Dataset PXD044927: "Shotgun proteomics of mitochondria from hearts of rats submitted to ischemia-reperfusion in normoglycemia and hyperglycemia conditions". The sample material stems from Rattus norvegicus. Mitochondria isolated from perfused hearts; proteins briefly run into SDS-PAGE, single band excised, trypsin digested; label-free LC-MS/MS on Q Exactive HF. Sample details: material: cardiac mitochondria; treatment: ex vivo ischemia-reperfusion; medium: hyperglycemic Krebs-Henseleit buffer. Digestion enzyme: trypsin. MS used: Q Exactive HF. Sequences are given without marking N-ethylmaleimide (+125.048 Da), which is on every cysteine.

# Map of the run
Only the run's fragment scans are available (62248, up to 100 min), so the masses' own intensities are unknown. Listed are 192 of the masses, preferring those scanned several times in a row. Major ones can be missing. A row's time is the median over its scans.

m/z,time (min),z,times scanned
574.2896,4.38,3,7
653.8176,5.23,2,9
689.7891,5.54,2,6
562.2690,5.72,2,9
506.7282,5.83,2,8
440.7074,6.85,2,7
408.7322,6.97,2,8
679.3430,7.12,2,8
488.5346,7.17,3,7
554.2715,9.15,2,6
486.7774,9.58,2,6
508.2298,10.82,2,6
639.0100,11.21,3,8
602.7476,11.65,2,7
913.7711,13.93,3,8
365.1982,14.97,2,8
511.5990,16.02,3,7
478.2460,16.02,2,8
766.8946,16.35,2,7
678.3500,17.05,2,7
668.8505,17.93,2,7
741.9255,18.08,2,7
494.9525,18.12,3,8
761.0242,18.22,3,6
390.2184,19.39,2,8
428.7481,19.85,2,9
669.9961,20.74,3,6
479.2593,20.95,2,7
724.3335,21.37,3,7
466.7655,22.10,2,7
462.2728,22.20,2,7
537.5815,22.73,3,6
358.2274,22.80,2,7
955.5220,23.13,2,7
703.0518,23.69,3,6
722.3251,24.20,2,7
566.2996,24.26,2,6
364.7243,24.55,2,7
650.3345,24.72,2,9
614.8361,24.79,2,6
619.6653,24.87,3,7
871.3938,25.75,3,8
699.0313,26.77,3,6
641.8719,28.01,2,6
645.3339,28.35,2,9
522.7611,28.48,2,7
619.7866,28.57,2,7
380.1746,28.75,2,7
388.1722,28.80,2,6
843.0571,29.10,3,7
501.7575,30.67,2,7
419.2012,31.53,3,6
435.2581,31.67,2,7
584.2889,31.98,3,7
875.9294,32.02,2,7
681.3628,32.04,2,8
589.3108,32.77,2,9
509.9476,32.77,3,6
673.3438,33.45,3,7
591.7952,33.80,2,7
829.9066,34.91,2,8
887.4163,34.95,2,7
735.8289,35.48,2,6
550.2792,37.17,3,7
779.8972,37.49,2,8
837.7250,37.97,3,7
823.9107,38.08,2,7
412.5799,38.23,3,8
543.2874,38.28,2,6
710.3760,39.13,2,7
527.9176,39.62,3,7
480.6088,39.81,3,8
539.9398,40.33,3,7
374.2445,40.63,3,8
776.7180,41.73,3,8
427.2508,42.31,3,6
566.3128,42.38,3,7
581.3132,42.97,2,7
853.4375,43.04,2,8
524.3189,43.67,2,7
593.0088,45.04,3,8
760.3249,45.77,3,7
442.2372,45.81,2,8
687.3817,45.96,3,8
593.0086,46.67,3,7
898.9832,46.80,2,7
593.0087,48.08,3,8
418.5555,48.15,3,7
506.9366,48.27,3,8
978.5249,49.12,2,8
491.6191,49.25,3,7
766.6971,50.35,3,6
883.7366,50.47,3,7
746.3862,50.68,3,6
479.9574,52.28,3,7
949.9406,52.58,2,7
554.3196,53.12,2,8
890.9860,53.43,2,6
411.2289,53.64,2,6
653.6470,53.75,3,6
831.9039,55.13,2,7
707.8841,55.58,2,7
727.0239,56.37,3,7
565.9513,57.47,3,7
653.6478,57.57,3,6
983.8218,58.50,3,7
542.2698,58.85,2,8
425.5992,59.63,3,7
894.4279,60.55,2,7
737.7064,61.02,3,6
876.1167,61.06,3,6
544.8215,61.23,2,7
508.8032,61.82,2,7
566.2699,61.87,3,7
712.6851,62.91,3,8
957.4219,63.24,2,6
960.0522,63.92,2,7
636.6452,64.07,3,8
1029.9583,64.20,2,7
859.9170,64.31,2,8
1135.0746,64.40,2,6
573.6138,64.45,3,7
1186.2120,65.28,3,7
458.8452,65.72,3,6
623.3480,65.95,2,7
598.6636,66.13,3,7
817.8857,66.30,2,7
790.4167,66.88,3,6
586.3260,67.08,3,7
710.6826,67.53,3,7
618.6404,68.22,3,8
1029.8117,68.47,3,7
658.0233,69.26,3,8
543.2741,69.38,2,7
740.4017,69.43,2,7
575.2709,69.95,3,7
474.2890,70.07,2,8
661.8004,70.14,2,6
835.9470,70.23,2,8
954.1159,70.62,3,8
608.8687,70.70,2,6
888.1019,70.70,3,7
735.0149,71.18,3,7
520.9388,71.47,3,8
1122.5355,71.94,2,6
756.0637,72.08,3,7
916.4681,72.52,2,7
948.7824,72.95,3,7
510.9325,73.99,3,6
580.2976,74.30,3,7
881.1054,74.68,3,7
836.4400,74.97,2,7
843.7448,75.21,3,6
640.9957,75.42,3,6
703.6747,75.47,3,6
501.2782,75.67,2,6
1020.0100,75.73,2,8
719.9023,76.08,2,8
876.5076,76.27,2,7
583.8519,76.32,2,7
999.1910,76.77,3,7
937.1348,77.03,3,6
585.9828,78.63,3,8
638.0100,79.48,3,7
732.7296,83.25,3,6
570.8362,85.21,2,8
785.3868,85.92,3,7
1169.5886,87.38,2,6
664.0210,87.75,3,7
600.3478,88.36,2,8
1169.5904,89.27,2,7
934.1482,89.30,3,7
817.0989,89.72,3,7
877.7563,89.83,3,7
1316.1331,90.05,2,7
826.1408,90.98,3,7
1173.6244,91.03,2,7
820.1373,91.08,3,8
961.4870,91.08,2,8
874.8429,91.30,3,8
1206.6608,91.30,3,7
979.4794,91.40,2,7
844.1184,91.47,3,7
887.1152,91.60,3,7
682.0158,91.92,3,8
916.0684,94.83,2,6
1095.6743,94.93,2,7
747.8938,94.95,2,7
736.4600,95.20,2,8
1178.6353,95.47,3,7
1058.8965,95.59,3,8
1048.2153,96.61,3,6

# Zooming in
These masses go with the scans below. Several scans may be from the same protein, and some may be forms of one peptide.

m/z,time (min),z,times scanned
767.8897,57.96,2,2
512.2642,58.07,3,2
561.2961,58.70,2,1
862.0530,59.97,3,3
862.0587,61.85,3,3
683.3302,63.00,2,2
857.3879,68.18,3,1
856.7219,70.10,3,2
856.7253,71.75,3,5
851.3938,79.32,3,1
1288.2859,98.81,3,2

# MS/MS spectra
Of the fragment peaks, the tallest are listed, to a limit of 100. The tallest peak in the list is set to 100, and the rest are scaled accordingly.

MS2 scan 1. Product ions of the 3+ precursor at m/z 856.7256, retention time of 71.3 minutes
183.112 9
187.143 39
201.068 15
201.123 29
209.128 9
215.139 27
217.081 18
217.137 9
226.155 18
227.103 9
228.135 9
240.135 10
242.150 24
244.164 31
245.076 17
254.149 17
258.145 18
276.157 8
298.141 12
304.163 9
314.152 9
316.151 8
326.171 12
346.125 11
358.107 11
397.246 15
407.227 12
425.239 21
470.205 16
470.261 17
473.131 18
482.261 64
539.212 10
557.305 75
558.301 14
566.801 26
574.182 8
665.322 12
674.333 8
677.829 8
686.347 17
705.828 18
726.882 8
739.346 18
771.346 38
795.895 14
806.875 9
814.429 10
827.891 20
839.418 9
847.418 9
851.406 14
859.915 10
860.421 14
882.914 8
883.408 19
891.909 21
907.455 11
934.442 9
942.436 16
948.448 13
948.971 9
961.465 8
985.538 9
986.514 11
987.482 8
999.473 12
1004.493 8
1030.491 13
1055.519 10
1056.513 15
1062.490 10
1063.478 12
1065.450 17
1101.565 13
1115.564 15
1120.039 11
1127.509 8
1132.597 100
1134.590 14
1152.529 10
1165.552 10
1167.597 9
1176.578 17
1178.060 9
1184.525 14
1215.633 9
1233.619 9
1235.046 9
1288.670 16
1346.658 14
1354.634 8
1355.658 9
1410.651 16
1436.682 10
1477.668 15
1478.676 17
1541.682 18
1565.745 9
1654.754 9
Peak identities: y2 = 304.163, y5 = 557.305, y6 = 686.347, y7 = 814.429, y8 = 961.465, y10 = 1165.552, y13 = 1410.651, y13^2+ = 705.828, y14 = 1541.682, y14^2+ = 771.346, y15 = 1654.754, y15^2+ = 827.891, y16^2+ = 891.909, y17^2+ = 948.448, y18^2+ = 1062.490, y20^2+ = 1184.525, y21^2+ = 1235.046, b2 = 201.123, b3 = 316.151, y10-CH4SO = 1101.565, y14-CH4SO^2+ = 739.346, y15-CH4SO^2+ = 795.895, y16-CH4SO^2+ = 859.915, y16-H2O^2+ = 882.914, y16-NH3^2+ = 883.408, y18-CH4SO^2+ = 1030.491, y20-CH4SO^2+ = 1152.529, b2-H2O = 183.112, b3-H2O = 298.141, PGV internal = 254.149, TDE internal = 346.125, CIQ internal = 470.205, DEC internal = 473.131, TDEC internal = 574.182, y16-CH4SO^2+ iso1 = 860.421
Top candidate: VTDECIQIMGGMGFM(ox)KEPGVER
Probability correct: 98%
Alternative assignments: none
Protein: Very long-chain specific acyl-CoA dehydrogenase, mitochondrial (Acadvl, P45953)

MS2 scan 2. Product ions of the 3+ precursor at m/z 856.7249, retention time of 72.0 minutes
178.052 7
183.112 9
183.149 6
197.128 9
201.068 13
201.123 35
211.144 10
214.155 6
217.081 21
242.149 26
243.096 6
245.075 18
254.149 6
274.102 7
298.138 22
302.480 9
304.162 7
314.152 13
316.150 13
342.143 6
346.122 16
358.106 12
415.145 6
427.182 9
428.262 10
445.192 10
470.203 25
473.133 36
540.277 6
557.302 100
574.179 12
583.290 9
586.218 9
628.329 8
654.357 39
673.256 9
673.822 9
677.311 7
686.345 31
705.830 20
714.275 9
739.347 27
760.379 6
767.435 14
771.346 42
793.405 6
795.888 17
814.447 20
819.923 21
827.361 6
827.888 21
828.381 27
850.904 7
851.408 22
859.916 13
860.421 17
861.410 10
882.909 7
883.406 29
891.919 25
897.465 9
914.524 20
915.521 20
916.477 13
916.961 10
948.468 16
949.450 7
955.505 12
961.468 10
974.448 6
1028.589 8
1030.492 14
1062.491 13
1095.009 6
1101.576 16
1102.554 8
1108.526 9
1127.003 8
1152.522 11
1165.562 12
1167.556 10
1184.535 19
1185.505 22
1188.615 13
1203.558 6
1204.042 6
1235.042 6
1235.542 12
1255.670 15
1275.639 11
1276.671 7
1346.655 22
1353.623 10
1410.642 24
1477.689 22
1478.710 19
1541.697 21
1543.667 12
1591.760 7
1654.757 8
The same precursor as scan 1. Shared peaks include that scan's y14^2+, y15, y15^2+, y16^2+, y17^2+, y18^2+, y20^2+ and y21^2+.
Peak identities: y2 = 304.162, y5 = 557.302, y6 = 686.345, y7 = 814.447, y8 = 961.468, y9 = 1108.526, y10 = 1165.562, y10^2+ = 583.290, y12 = 1353.623, y12^2+ = 677.311, y13 = 1410.642, y13^2+ = 705.830, y14 = 1541.697, y14^2+ = 771.346, y15 = 1654.757, y15^2+ = 827.888, y16^2+ = 891.919, y17^2+ = 948.468, y18^2+ = 1062.491, y19^2+ = 1127.003, y20^2+ = 1184.535, y21^2+ = 1235.042, b2 = 201.123, b3 = 316.150, b4 = 445.192, b5 = 673.256, y5-NH3 = 540.277, y13-CH4SO = 1346.655, y14-CH4SO = 1477.689, y14-CH4SO^2+ = 739.347, y15-CH4SO^2+ = 795.888, y16-CH4SO^2+ = 859.916, y16-H2O^2+ = 882.909, y16-NH3^2+ = 883.406, y18-CH4SO^2+ = 1030.492, y19-CH4SO^2+ = 1095.009, y20-CH4SO^2+ = 1152.522, b2-H2O = 183.112, b3-H2O = 298.138, b4-H2O = 427.182, PGV internal = 254.149, TDE internal = 346.122, CIQ internal = 470.203, DEC internal = 473.133, TDEC internal = 574.179, DECI internal = 586.218, y16-CH4SO^2+ iso1 = 860.421, y21^2+ iso1 = 1235.542
Top candidate: VTDECIQIMGGMGFM(ox)KEPGVER
Probability correct: 99%
Alternative assignments: none
Protein: Very long-chain specific acyl-CoA dehydrogenase, mitochondrial (Acadvl, P45953)

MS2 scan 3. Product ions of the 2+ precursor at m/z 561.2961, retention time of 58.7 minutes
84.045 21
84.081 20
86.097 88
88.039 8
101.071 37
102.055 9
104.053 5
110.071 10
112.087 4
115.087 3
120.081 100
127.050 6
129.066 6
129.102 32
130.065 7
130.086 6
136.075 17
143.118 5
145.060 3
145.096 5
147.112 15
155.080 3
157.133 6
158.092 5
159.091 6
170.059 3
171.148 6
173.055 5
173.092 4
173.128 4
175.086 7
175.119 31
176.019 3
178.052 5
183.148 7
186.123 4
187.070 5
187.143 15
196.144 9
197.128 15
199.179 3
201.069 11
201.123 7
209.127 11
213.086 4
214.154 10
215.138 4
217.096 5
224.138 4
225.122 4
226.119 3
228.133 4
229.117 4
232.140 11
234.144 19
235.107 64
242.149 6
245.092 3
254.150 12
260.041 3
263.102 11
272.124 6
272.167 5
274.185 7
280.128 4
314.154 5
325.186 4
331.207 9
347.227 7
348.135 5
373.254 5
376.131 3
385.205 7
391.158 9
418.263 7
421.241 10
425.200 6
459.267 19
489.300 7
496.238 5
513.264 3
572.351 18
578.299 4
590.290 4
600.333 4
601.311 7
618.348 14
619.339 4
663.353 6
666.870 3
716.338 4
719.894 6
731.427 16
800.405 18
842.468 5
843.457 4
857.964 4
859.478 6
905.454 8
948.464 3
Peak identities: y1 = 147.112, y2 = 234.144, y3 = 347.227, y4 = 418.263, y5 = 489.300, y6 = 618.348, y7 = 731.427, y8 = 859.478, b2 = 263.102, b3 = 391.158, y1-H2O = 129.102, y1-NH3 = 130.086, y6-H2O = 600.333, y6-NH3 = 601.311, y8-NH3 = 842.468, y8-H2O^2+ = 421.241, b2-H2O = 245.092, a1 = 88.039, a2 = 235.107, EAA internal = 272.124, IEAA internal = 385.205, imm. E-H2O = 84.045, imm. K-NH3 = 84.081, imm. L/I = 86.097, imm. Q = 101.071, imm. E = 102.055, imm. F = 120.081
Top candidate: DFQIEAAISK
Probability correct: 99%
Alternative assignments: none
Protein: Very long-chain specific acyl-CoA dehydrogenase, mitochondrial (Acadvl, P45953)
Another precursor seems to contribute: GDFCIQVGR (2+, m/z 560.27): b2 = 173.055, y1 = 175.119, y2 = 232.140, y3 = 331.207, y4 = 459.267, y5 = 572.351, y6 = 800.405

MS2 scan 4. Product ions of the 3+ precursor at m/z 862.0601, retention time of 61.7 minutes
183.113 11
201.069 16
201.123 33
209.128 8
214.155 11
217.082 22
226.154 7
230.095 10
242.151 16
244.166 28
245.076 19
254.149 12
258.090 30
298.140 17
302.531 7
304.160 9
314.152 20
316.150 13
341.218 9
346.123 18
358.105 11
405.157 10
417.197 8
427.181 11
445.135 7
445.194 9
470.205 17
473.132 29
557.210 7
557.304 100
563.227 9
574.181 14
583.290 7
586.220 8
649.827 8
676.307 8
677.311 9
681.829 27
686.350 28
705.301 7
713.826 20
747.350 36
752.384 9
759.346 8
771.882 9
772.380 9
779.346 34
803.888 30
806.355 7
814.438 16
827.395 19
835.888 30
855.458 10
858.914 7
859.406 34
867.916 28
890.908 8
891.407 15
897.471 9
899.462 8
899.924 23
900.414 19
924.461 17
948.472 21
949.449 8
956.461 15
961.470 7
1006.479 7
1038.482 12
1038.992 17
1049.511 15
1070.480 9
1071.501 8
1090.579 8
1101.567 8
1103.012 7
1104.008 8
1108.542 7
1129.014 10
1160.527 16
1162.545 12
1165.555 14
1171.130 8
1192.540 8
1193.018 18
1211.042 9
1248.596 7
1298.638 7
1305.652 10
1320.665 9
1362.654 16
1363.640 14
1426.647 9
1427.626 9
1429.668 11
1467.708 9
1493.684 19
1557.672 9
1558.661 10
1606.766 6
Compared with scan 1, this peptide measures about 16.00 Da heavier. Recurring here: scan 1's b2, b3, y2, y5, y6, y7, y8 and y10. Moved by the same mass, divided by the ion's charge: that scan's y13 to 1426.647, y13^2+ to 713.826, y14 to 1557.672, y14^2+ to 779.346, y15^2+ to 835.888.
Peak identities: y2 = 304.160, y5 = 557.304, y6 = 686.350, y7 = 814.438, y8 = 961.470, y9 = 1108.542, y10 = 1165.555, y10^2+ = 583.290, y13 = 1426.647, y13^2+ = 713.826, y14 = 1557.672, y14^2+ = 779.346, y15^2+ = 835.888, y16^2+ = 899.924, y17^2+ = 956.461, y18^2+ = 1070.480, y20^2+ = 1192.540, b2 = 201.123, b3 = 316.150, b4 = 445.194, y10-CH4SO = 1101.567, y11-CH4SO = 1248.596, y12-H2O^2+ = 676.307, y13-CH4SO = 1362.654, y13-CH4SO^2+ = 681.829, y13-NH3^2+ = 705.301, y14-CH4SO = 1493.684, y14-CH4SO^2+ = 747.350, y15-CH4SO = 1606.766, y15-CH4SO^2+ = 803.888, y16-CH4SO^2+ = 867.916, y16-H2O^2+ = 890.908, y16-NH3^2+ = 891.407, y17-CH4SO^2+ = 924.461, y20-CH4SO^2+ = 1160.527, b2-H2O = 183.113, b3-H2O = 298.140, b4-H2O = 427.181, a4 = 417.197, PGV internal = 254.149, TDE internal = 346.123, CIQ internal = 470.205, DEC internal = 473.132, TDEC internal = 574.181, DECI internal = 586.220
Top candidate: VTDECIQIMGGM(ox)GFM(ox)KEPGVER
Probability correct: 98%
Alternative assignments: none
Protein: Very long-chain specific acyl-CoA dehydrogenase, mitochondrial (Acadvl, P45953)

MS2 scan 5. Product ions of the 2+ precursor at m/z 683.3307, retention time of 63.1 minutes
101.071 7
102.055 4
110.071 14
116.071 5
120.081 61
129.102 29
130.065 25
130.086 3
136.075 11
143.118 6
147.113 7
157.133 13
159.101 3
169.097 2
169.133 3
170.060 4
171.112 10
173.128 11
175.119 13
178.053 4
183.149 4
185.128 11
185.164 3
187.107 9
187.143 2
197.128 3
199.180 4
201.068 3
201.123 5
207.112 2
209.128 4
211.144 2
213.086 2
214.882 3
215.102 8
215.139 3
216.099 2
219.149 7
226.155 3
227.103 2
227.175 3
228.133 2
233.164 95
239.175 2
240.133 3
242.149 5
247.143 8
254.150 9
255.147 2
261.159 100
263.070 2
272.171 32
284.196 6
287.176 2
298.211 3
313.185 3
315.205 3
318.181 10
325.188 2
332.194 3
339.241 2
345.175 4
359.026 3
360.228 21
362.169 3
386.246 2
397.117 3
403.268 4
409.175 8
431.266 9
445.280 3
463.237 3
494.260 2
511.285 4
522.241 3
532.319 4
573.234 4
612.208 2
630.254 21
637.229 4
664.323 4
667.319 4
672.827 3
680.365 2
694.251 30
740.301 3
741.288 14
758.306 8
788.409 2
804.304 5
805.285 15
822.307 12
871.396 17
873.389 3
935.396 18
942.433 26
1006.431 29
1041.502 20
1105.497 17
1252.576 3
Peak identities: y1 = 147.113, y3 = 409.175, y4 = 637.229, y5 = 694.251, y6 = 822.307, y7 = 935.396, y8 = 1006.431, y9 = 1105.497, y10 = 1252.576, b2 = 261.159, b3 = 360.228, b4 = 431.266, y1-H2O = 129.102, y1-NH3 = 130.086, y3-CH4SO = 345.175, y4-CH4SO = 573.234, y5-CH4SO = 630.254, y6-H2O = 804.304, y6-NH3 = 805.285, y7-CH4SO = 871.396, y8-CH4SO = 942.433, y9-CH4SO = 1041.502, a2 = 233.164, a4 = 403.268, VA-CO internal = 143.118, AL-CO internal = 157.133, VA internal = 171.112, AL internal = 185.128, FV-CO internal = 219.149, LQ internal = 242.149, FV internal = 247.143, M(ox)D internal = 263.070, VAL internal = 284.196, ALQ internal = 313.185, FVA internal = 318.181, imm. Q = 101.071, imm. F = 120.081
Top candidate: LFVALQGCM(ox)DK
Probability correct: 99%
Alternative assignments: none
Protein: Very long-chain specific acyl-CoA dehydrogenase, mitochondrial (Acadvl, P45953)

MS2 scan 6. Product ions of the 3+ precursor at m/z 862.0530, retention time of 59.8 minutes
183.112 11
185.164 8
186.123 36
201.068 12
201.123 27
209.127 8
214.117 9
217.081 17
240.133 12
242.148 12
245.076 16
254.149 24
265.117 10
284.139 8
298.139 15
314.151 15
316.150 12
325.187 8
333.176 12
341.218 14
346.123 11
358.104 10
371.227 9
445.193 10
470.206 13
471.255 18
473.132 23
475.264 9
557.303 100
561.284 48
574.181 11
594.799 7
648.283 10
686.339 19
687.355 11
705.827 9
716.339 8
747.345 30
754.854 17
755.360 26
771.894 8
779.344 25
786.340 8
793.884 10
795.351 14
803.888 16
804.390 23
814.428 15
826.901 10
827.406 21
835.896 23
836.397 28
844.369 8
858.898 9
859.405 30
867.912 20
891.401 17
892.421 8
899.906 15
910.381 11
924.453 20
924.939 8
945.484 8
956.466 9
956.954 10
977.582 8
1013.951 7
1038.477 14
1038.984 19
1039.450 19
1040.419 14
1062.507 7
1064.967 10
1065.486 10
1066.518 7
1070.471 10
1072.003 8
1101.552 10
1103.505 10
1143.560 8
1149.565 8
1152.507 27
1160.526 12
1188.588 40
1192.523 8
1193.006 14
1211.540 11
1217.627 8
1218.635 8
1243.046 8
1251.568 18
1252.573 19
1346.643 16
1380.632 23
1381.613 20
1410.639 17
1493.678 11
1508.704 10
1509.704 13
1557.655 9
Same precursor as scan 4, but 2 min earlier. A modification may sit on another residue here, which would move the fragments between the two sites. Recurring here: that scan's y7, y14, y14^2+, y15^2+, y16^2+, y17^2+, y18^2+ and y20^2+.
Peak identities: y5 = 557.303, y6 = 686.339, y7 = 814.428, y8 = 945.484, y10 = 1149.565, y13 = 1410.639, y13^2+ = 705.827, y14 = 1557.655, y14^2+ = 779.344, y15^2+ = 835.896, y16^2+ = 899.906, y17^2+ = 956.466, y18^2+ = 1070.471, y20^2+ = 1192.523, y21^2+ = 1243.046, b2 = 201.123, b3 = 316.150, b4 = 445.193, b6 = 786.340, y13-CH4SO = 1346.643, y14-CH4SO = 1493.678, y14-CH4SO^2+ = 747.345, y15-CH4SO^2+ = 803.888, y16-CH4SO^2+ = 867.912, y16-NH3^2+ = 891.401, y20-CH4SO^2+ = 1160.526, b2-H2O = 183.112, b3-H2O = 298.139, PGV internal = 254.149, TDE internal = 346.123, CIQ internal = 470.206, DEC internal = 473.132, TDEC internal = 574.181, y15-CH4SO^2+ iso1 = 804.390, y15^2+ iso1 = 836.397
Top candidate: VTDECIQIM(ox)GGM(ox)GFMKEPGVER
Probability correct: 99%
Alternative assignments: none
Protein: Very long-chain specific acyl-CoA dehydrogenase, mitochondrial (Acadvl, P45953)
Another precursor seems to contribute: NVKEVLEDFAEDGEK (2+, m/z 861.42): b2 = 214.117, y3 = 333.176, b4 = 471.255, y6 = 648.283, y7 = 795.351, y8 = 910.381, y10 = 1152.507, y11 = 1251.568, y13 = 1508.704

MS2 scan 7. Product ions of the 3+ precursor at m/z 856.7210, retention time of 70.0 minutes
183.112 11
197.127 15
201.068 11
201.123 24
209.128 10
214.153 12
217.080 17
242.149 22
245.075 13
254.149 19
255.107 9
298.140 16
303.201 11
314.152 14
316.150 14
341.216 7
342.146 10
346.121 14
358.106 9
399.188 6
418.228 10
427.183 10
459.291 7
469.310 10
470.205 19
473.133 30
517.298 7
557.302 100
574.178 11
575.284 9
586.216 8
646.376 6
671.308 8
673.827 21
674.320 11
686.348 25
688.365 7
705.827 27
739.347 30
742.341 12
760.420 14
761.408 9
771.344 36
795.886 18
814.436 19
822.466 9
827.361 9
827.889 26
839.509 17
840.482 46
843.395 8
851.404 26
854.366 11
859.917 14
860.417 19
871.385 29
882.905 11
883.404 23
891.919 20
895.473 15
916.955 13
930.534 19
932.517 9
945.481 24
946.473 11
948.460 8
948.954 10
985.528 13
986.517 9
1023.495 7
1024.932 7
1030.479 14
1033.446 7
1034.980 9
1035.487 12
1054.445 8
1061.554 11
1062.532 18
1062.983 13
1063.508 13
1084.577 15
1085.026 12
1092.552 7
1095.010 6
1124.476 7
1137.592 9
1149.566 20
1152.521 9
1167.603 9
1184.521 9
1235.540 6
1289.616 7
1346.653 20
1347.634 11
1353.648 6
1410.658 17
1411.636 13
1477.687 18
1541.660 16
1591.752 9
The same precursor as scan 2, but 2 min earlier. A modification may sit on another residue here, which would move the fragments between the two sites. Shared peaks include scan 2's y7, y13, y13^2+, y14^2+, y15^2+, y16^2+, y17^2+ and y20^2+.
Peak identities: y5 = 557.302, y6 = 686.348, y7 = 814.436, y8 = 945.481, y9 = 1092.552, y10 = 1149.566, y10^2+ = 575.284, y13 = 1410.658, y13^2+ = 705.827, y14^2+ = 771.344, y15^2+ = 827.889, y16^2+ = 891.919, y17^2+ = 948.460, y20^2+ = 1184.521, b2 = 201.123, b3 = 316.150, y13-CH4SO = 1346.653, y13-CH4SO^2+ = 673.827, y14-CH4SO = 1477.687, y14-CH4SO^2+ = 739.347, y15-CH4SO^2+ = 795.886, y16-CH4SO^2+ = 859.917, y16-H2O^2+ = 882.905, y16-NH3^2+ = 883.404, y20-CH4SO^2+ = 1152.521, b2-H2O = 183.112, b3-H2O = 298.140, b4-H2O = 427.183, PGV internal = 254.149, TDE internal = 346.121, CIQ internal = 470.205, DEC internal = 473.133, TDEC internal = 574.178, DECI internal = 586.216, y16-CH4SO^2+ iso1 = 860.417, y17^2+ iso1 = 948.954
Top candidate: VTDECIQIMGGM(ox)GFMKEPGVER
Probability correct: 99%
Alternative assignments: none
Protein: Very long-chain specific acyl-CoA dehydrogenase, mitochondrial (Acadvl, P45953)

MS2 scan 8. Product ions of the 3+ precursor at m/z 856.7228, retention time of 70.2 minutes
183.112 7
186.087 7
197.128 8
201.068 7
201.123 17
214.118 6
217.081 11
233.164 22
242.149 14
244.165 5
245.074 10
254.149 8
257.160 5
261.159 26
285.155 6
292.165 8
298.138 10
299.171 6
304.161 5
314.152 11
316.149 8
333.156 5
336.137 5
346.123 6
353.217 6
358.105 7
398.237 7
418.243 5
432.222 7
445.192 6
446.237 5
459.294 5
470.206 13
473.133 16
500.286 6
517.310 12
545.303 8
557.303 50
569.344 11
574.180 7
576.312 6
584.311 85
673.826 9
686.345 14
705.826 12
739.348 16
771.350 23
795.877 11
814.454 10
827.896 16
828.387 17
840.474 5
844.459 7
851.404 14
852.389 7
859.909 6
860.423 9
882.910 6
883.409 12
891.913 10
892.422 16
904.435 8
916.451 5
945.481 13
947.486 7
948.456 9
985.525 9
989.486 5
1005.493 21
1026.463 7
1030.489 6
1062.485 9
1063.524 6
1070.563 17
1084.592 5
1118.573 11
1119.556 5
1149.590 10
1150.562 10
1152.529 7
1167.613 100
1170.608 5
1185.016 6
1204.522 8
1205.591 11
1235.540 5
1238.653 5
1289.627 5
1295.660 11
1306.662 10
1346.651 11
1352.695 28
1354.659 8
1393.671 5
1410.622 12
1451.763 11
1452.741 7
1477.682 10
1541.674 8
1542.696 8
The same precursor as scan 7 and at about the same time. Recurring here: that scan's y5, y6, y8, y13^2+, y14^2+, y15^2+, y16^2+ and y17^2+.
Peak identities: y2 = 304.161, y5 = 557.303, y6 = 686.345, y8 = 945.481, y13^2+ = 705.826, y14 = 1541.674, y14^2+ = 771.350, y15^2+ = 827.896, y16^2+ = 891.913, y17^2+ = 948.456, y18^2+ = 1062.485, b2 = 201.123, b3 = 316.149, b4 = 445.192, y12-CH4SO = 1289.627, y13-CH4SO = 1346.651, y13-CH4SO^2+ = 673.826, y14-CH4SO = 1477.682, y14-CH4SO^2+ = 739.348, y16-H2O^2+ = 882.910, y16-NH3^2+ = 883.409, y18-CH4SO^2+ = 1030.489, b2-H2O = 183.112, b3-H2O = 298.138, PGV internal = 254.149, GFM internal = 336.137, TDE internal = 346.123, CIQ internal = 470.206, DEC internal = 473.133, TDEC internal = 574.180, y16^2+ iso1 = 892.422
Top candidate: VTDECIQIMGGM(ox)GFMKEPGVER
Probability correct: 95%
Alternative assignments: none
Protein: Very long-chain specific acyl-CoA dehydrogenase, mitochondrial (Acadvl, P45953)

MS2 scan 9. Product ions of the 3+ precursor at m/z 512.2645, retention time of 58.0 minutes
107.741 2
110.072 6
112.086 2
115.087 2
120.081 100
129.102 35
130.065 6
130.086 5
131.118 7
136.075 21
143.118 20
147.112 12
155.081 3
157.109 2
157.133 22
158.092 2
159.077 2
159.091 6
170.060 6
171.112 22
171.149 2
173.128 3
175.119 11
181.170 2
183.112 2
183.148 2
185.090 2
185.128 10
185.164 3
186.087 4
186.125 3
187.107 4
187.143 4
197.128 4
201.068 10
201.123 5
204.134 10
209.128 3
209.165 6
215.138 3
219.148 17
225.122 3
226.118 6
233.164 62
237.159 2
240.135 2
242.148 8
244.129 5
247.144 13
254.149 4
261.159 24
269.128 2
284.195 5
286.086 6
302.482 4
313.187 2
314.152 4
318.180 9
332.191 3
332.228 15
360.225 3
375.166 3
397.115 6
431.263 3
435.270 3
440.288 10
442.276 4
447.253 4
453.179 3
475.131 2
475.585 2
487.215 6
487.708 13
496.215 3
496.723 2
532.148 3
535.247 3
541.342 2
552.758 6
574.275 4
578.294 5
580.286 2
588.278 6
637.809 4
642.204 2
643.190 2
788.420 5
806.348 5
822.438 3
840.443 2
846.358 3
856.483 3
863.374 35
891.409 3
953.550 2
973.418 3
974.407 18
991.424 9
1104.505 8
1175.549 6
Against scan 5, this peptide measures about 169.12 Da heavier. Recurring here: that scan's b2, b3, b4 and y1. Shifted by that mass: that scan's y3 to 578.294 (y5 here), y4 to 806.348 (y6 here), y5 to 863.374 (y7 here), y6 to 991.424 (y8 here), y7 to 1104.505 (y9 here).
Peak identities: y1 = 147.112, y2 = 204.134, y3 = 332.228, y4 = 447.253, y5 = 578.294, y6 = 806.348, y7 = 863.374, y8 = 991.424, y8^2+ = 496.215, y9 = 1104.505, y9^2+ = 552.758, y10 = 1175.549, y10^2+ = 588.278, y11^2+ = 637.809, b2 = 261.159, b3 = 360.225, b4 = 431.263, y1-H2O = 129.102, y1-NH3 = 130.086, y2-H2O = 186.125, y2-NH3 = 187.107, y7-NH3 = 846.358, y8-H2O = 973.418, y8-NH3 = 974.407, y8-H2O^2+ = 487.215, y8-NH3^2+ = 487.708, a2 = 233.164, VA-CO internal = 143.118, AL-CO internal = 157.133, QG-CO internal = 158.092, VA internal = 171.112, AL internal = 185.128, QG internal = 186.087, FV-CO internal = 219.148, LQ internal = 242.148, DK internal = 244.129, FV internal = 247.144, VAL internal = 284.195, GC internal = 286.086, ALQ internal = 313.187, FVA internal = 318.180, MDK internal = 375.166, CMD internal = 475.131, GCMD internal = 532.148, imm. F = 120.081
Top candidate: LFVALQGCMDKGK
Probability correct: 99%
Alternative assignments: none
Protein: Very long-chain specific acyl-CoA dehydrogenase, mitochondrial (Acadvl, P45953)

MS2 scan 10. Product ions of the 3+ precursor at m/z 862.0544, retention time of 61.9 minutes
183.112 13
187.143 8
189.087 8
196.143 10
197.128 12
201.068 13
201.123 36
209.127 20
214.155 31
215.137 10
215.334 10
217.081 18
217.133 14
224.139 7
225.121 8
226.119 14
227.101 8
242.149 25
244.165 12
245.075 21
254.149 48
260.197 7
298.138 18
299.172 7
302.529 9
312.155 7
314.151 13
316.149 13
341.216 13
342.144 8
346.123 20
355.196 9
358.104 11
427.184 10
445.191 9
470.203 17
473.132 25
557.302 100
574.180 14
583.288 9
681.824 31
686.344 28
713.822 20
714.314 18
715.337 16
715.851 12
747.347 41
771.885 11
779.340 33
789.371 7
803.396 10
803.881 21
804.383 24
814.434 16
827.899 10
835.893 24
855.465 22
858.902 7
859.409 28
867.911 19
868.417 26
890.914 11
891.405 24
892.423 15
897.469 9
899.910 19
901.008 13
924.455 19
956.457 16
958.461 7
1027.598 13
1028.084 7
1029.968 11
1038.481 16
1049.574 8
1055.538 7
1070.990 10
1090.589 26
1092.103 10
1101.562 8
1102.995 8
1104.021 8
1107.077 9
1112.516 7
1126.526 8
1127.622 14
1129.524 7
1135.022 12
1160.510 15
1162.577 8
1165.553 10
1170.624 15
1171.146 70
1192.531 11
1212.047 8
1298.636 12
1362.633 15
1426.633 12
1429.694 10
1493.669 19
The same precursor as scan 6, but 2 min later. A modification may sit on another residue here, which would move the fragments between the two sites. Recurring here: that scan's y5, y6, y7, y14^2+, y15^2+, y16^2+, y17^2+ and y20^2+.
Peak identities: y5 = 557.302, y6 = 686.344, y7 = 814.434, y10 = 1165.553, y10^2+ = 583.288, y13 = 1426.633, y13^2+ = 713.822, y14^2+ = 779.340, y15^2+ = 835.893, y16^2+ = 899.910, y17^2+ = 956.457, y19^2+ = 1135.022, y20^2+ = 1192.531, b2 = 201.123, b3 = 316.149, b4 = 445.191, y8-CH4SO = 897.469, y10-CH4SO = 1101.562, y13-CH4SO = 1362.633, y13-CH4SO^2+ = 681.824, y14-CH4SO^2+ = 747.347, y15-CH4SO^2+ = 803.881, y16-CH4SO^2+ = 867.911, y16-H2O^2+ = 890.914, y16-NH3^2+ = 891.405, y17-CH4SO^2+ = 924.455, b2-H2O = 183.112, b3-H2O = 298.138, b4-H2O = 427.184, PGV internal = 254.149, TDE internal = 346.123, KEP internal = 355.196, CIQ internal = 470.203, DEC internal = 473.132, TDEC internal = 574.180, y15-CH4SO^2+ iso1 = 804.383, y16-CH4SO^2+ iso1 = 868.417
Top candidate: VTDECIQIMGGM(ox)GFM(ox)KEPGVER
Probability correct: 98%
Alternative assignments: none
Protein: Very long-chain specific acyl-CoA dehydrogenase, mitochondrial (Acadvl, P45953)

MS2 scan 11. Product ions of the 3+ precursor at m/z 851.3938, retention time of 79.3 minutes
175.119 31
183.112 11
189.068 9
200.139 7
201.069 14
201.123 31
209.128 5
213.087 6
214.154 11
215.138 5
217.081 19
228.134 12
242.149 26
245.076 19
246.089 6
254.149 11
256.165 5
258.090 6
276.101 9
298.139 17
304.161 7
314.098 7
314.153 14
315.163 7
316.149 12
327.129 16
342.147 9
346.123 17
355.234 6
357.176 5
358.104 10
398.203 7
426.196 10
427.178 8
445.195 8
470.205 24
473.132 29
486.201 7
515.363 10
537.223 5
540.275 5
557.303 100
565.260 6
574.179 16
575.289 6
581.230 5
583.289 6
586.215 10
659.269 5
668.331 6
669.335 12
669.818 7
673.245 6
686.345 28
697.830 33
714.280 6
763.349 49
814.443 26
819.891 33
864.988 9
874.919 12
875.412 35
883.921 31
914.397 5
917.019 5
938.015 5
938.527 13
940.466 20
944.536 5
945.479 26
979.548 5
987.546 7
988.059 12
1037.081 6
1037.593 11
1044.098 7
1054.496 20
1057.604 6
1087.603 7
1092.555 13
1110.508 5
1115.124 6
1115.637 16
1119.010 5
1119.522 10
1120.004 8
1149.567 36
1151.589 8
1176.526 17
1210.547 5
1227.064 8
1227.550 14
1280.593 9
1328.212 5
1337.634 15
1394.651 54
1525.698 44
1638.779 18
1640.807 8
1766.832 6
Compared with scan 7, the neutral mass is about 15.98 Da lighter. Shared peaks include scan 7's b3, y5, y6, y7, y8, y9, y10 and y10^2+. Moved by the same mass, divided by the ion's charge: that scan's y13 to 1394.651, y13^2+ to 697.830, y14^2+ to 763.349, y15^2+ to 819.891, y16^2+ to 883.921.
Peak identities: y1 = 175.119, y2 = 304.161, y5 = 557.303, y6 = 686.345, y7 = 814.443, y8 = 945.479, y9 = 1092.555, y10 = 1149.567, y10^2+ = 575.289, y12 = 1337.634, y13 = 1394.651, y13^2+ = 697.830, y14 = 1525.698, y14^2+ = 763.349, y15 = 1638.779, y15^2+ = 819.891, y16 = 1766.832, y16^2+ = 883.921, y17^2+ = 940.466, y18^2+ = 1054.496, y19^2+ = 1119.010, y20^2+ = 1176.526, b2 = 201.123, b3 = 316.149, b4 = 445.195, b5 = 673.245, b7 = 914.397, y5-NH3 = 540.275, y6-H2O = 668.331, y16-H2O^2+ = 874.919, y16-NH3^2+ = 875.412, y19-NH3^2+ = 1110.508, b2-H2O = 183.112, b3-H2O = 298.139, b4-H2O = 427.178, MG internal = 189.068, IQ-CO internal = 214.154, TD internal = 217.081, IQ internal = 242.149, DE internal = 245.076, MGG internal = 246.089, PGV internal = 254.149, CI-CO internal = 314.153, CI internal = 342.147, TDE internal = 346.123, IQI internal = 355.234, EC internal = 358.104, CIQ internal = 470.205, DEC internal = 473.132, TDEC internal = 574.179, CIQI internal = 583.289, DECI internal = 586.215
Top candidate: VTDECIQIMGGMGFMKEPGVER
Probability correct: 99%
Alternative assignments: none
Protein: Very long-chain specific acyl-CoA dehydrogenase, mitochondrial (Acadvl, P45953)

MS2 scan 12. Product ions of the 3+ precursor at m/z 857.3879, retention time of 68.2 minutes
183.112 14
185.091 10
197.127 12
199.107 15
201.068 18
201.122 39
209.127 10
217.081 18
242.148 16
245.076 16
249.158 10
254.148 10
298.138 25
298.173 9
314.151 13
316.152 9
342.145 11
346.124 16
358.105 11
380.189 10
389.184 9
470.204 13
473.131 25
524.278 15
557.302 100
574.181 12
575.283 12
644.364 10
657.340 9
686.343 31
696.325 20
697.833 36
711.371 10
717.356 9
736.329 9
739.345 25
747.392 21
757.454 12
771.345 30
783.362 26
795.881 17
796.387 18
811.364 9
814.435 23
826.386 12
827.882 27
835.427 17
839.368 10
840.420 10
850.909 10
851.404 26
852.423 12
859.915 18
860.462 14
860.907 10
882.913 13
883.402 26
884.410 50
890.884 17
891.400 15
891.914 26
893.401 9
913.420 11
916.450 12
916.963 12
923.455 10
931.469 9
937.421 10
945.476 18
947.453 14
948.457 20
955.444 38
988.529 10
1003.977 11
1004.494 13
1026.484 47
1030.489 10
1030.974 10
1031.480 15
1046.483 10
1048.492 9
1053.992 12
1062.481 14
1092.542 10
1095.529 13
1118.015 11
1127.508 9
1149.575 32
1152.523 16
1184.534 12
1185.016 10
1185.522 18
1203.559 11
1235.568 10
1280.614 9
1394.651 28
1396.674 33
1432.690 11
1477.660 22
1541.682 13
Peak identities: y5 = 557.302, y6 = 686.343, y7 = 814.435, y8 = 945.476, y9 = 1092.542, y10 = 1149.575, y10^2+ = 575.283, y11 = 1280.614, y13 = 1394.651, y13^2+ = 697.833, y14 = 1541.682, y14^2+ = 771.345, y15^2+ = 827.882, y16^2+ = 891.914, y17^2+ = 948.457, y18^2+ = 1062.481, y20^2+ = 1184.534, b2 = 201.122, b3 = 316.152, y14-CH4SO^2+ = 739.345, y16-CH4SO^2+ = 859.915, y16-H2O^2+ = 882.913, y16-NH3^2+ = 883.402, y18-CH4SO^2+ = 1030.489, y19-H2O^2+ = 1118.015, y20-CH4SO^2+ = 1152.523, b2-H2O = 183.112, b3-H2O = 298.138, PGV internal = 254.148, TDE internal = 346.124, QIM(ox) internal = 389.184, CIQ internal = 470.204, DEC internal = 473.131, TDEC internal = 574.181
Top candidate: VTDECIQIM(ox)GGMGFMKEPGVER at M+2
Probability correct: 98%
Alternative assignments: none
Protein: Very long-chain specific acyl-CoA dehydrogenase, mitochondrial (Acadvl, P45953)

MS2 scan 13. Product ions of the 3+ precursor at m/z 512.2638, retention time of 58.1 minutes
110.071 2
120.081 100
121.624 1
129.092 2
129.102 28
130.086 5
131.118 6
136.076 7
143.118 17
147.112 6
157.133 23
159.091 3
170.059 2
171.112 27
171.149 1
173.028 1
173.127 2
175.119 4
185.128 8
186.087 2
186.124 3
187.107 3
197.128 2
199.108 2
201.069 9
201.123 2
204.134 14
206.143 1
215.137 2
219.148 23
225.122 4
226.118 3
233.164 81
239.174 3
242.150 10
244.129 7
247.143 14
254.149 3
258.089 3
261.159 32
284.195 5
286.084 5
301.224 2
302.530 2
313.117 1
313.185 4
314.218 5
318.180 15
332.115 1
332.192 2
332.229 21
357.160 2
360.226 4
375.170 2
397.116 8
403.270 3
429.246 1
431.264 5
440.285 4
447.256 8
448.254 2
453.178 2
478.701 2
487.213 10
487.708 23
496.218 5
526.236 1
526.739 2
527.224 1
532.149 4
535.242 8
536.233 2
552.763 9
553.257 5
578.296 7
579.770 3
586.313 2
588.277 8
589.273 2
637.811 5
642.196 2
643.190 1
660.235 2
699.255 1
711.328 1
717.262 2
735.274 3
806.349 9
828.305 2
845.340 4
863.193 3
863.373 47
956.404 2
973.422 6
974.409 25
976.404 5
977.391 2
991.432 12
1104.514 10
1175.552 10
Same precursor as scan 9 and at about the same time. The peaks in common include scan 9's y7, y8, y8^2+, y9, y9^2+, y10, y10^2+ and y11^2+.
Peak identities: y1 = 147.112, y2 = 204.134, y3 = 332.229, y4 = 447.256, y5 = 578.296, y6 = 806.349, y7 = 863.373, y8 = 991.432, y8^2+ = 496.218, y9 = 1104.514, y9^2+ = 552.763, y10 = 1175.552, y10^2+ = 588.277, y11^2+ = 637.811, b2 = 261.159, b3 = 360.226, b4 = 431.264, y1-H2O = 129.102, y1-NH3 = 130.086, y2-H2O = 186.124, y2-NH3 = 187.107, y3-H2O = 314.218, y4-H2O = 429.246, y8-H2O = 973.422, y8-NH3 = 974.409, y8-H2O^2+ = 487.213, y8-NH3^2+ = 487.708, y10-NH3^2+ = 579.770, a2 = 233.164, a4 = 403.270, VA-CO internal = 143.118, AL-CO internal = 157.133, VA internal = 171.112, AL internal = 185.128, QG internal = 186.087, FV-CO internal = 219.148, LQ internal = 242.150, DK internal = 244.129, FV internal = 247.143, GC-CO internal = 258.089, VAL internal = 284.195, GC internal = 286.084, ALQ internal = 313.185, FVA internal = 318.180, MDK internal = 375.170, LQGC internal = 527.224, GCMD internal = 532.149, imm. F = 120.081
Top candidate: LFVALQGCMDKGK
Probability correct: 99%
Alternative assignments: none
Protein: Very long-chain specific acyl-CoA dehydrogenase, mitochondrial (Acadvl, P45953)

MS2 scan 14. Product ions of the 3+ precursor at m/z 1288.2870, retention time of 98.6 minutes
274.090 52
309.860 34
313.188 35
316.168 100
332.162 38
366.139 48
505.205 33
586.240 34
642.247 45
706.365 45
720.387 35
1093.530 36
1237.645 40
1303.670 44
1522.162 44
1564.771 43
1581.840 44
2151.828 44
Peak identities: y14 = 1581.840, b3 = 316.168, b6 = 720.387, y14-NH3 = 1564.771, MLS internal = 332.162
Top candidate: MAILQYVTESM(ox)AYMLSANMDQGFKDFQIEAAISK at M+2
Probability correct: 20%
Alternative assignments: MAILQYVTESMAYM(ox)LSANMDQGFKDFQIEAAISK at M+2, 20%; MAILQYVTESMAYMLSANM(ox)DQGFKDFQIEAAISK at M+2, 15%
Protein: Very long-chain specific acyl-CoA dehydrogenase, mitochondrial (Acadvl, P45953), if the peptide is right

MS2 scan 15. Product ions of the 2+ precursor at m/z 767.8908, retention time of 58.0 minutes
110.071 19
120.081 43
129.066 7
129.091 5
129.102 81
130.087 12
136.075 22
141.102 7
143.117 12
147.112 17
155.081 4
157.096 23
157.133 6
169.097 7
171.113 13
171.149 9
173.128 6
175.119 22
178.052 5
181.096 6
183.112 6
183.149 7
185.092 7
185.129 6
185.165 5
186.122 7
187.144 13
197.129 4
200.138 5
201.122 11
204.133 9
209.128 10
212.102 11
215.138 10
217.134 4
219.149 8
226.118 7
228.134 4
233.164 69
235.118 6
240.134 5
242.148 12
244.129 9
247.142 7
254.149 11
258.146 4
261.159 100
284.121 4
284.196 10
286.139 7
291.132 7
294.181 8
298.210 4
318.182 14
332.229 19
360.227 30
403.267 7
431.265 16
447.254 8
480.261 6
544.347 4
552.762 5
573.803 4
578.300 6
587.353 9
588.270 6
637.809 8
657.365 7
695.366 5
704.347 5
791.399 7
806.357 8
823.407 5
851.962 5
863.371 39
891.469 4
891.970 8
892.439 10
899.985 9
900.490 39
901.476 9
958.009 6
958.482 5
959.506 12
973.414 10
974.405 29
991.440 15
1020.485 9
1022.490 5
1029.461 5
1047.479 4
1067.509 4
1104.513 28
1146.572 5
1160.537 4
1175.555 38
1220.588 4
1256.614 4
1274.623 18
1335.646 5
The same neutral mass as scan 13, in a different charge state and at about the same time. The peaks in common include scan 13's y5, y6, y7, y8, y9, y9^2+, y10 and y11^2+.
Peak identities: y1 = 147.112, y2 = 204.133, y3 = 332.229, y4 = 447.254, y5 = 578.300, y6 = 806.357, y7 = 863.371, y8 = 991.440, y9 = 1104.513, y9^2+ = 552.762, y10 = 1175.555, y11 = 1274.623, y11^2+ = 637.809, b2 = 261.159, b3 = 360.227, b4 = 431.265, b5 = 544.347, y1-H2O = 129.102, y1-NH3 = 130.087, y2-H2O = 186.122, y8-H2O = 973.414, y8-NH3 = 974.405, y11-H2O = 1256.614, a2 = 233.164, a4 = 403.267, VA-CO internal = 143.117, AL-CO internal = 157.133, VA internal = 171.113, AL internal = 185.129, FV-CO internal = 219.149, LQ internal = 242.148, DK internal = 244.129, FV internal = 247.142, VAL internal = 284.196, FVA internal = 318.182, imm. F = 120.081
Top candidate: LFVALQGCMDKGK
Probability correct: 99%
Alternative assignments: none
Protein: Very long-chain specific acyl-CoA dehydrogenase, mitochondrial (Acadvl, P45953)

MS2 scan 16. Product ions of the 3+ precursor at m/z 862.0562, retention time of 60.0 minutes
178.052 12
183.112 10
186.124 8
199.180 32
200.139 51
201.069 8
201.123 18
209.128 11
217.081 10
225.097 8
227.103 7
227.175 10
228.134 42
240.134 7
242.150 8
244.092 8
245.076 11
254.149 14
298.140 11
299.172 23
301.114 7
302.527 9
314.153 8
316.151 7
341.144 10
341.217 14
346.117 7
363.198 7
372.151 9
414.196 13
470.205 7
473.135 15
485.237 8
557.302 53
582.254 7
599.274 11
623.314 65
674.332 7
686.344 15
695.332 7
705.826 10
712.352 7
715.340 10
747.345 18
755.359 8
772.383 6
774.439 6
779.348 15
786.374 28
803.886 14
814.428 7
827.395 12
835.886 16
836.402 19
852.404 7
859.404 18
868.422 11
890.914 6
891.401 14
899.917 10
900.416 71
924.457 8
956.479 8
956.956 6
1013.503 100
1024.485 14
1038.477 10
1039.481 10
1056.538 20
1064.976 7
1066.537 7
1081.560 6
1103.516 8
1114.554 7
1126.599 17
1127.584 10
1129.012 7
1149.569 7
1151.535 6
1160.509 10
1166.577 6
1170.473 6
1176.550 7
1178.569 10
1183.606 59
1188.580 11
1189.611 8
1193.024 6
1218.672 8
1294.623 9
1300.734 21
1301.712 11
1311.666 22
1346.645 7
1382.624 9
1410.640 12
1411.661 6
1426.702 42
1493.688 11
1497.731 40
The same precursor as scan 10, but 2 min earlier. A modification may sit on another residue here, which would move the fragments between the two sites. Recurring here: that scan's b2, b3, y5, y6, y7, y14^2+, y15^2+ and y16^2+.
Peak identities: y5 = 557.302, y6 = 686.344, y7 = 814.428, y10 = 1149.569, y13 = 1410.640, y13^2+ = 705.826, y14^2+ = 779.348, y15^2+ = 835.886, y16^2+ = 899.917, b2 = 201.123, b3 = 316.151, y13-CH4SO = 1346.645, y14-CH4SO = 1493.688, y14-CH4SO^2+ = 747.345, y15-CH4SO^2+ = 803.886, y16-H2O^2+ = 890.914, y16-NH3^2+ = 891.401, b2-H2O = 183.112, b3-H2O = 298.140
Top candidate: VTDECIQIM(ox)GGM(ox)GFMKEPGVER
Probability correct: 85%
Alternative assignments: none
Protein: Very long-chain specific acyl-CoA dehydrogenase, mitochondrial (Acadvl, P45953)
Another precursor seems to contribute: NLADQGIINYPYSTR (2+, m/z 862.94): b2 = 228.134, b3 = 299.172, y3 = 363.198, b4 = 414.196, b6 = 599.274, y5 = 623.314, y6 = 786.374, y7 = 900.416, y8 = 1013.503, y10 = 1183.606, y11 = 1311.666, y12 = 1426.702, y13 = 1497.731

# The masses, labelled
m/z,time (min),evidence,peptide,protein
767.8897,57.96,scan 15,LFVALQGCMDKGK,Acadvl
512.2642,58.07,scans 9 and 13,LFVALQGCMDKGK,Acadvl
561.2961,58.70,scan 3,DFQIEAAISK,Acadvl
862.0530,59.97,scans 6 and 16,VTDECIQIM(ox)GGM(ox)GFMKEPGVER,Acadvl
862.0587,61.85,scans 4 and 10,VTDECIQIMGGM(ox)GFM(ox)KEPGVER,Acadvl
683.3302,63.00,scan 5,LFVALQGCM(ox)DK,Acadvl
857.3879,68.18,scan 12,VTDECIQIM(ox)GGMGFMKEPGVER at M+2,Acadvl
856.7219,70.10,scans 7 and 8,VTDECIQIMGGM(ox)GFMKEPGVER,Acadvl
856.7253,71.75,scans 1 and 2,VTDECIQIMGGMGFM(ox)KEPGVER,Acadvl
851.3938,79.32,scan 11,VTDECIQIMGGMGFMKEPGVER,Acadvl
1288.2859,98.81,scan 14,MAILQYVTESM(ox)AYMLSANMDQGFKDFQIEAAISK at M+2 (only a guess),"Acadvl, if the peptide is right"

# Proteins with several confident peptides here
- Scans 1, 2, 3, 4, 5, 6, 7, 8, 9, 10, 11, 12, 13, 15 and 16: 4 peptides of Very long-chain specific acyl-CoA dehydrogenase, mitochondrial (Acadvl, P45953). These scans cover residues 410-419, 429-450 and 470-482 of its 655 residues. Scan 14 may belong here too.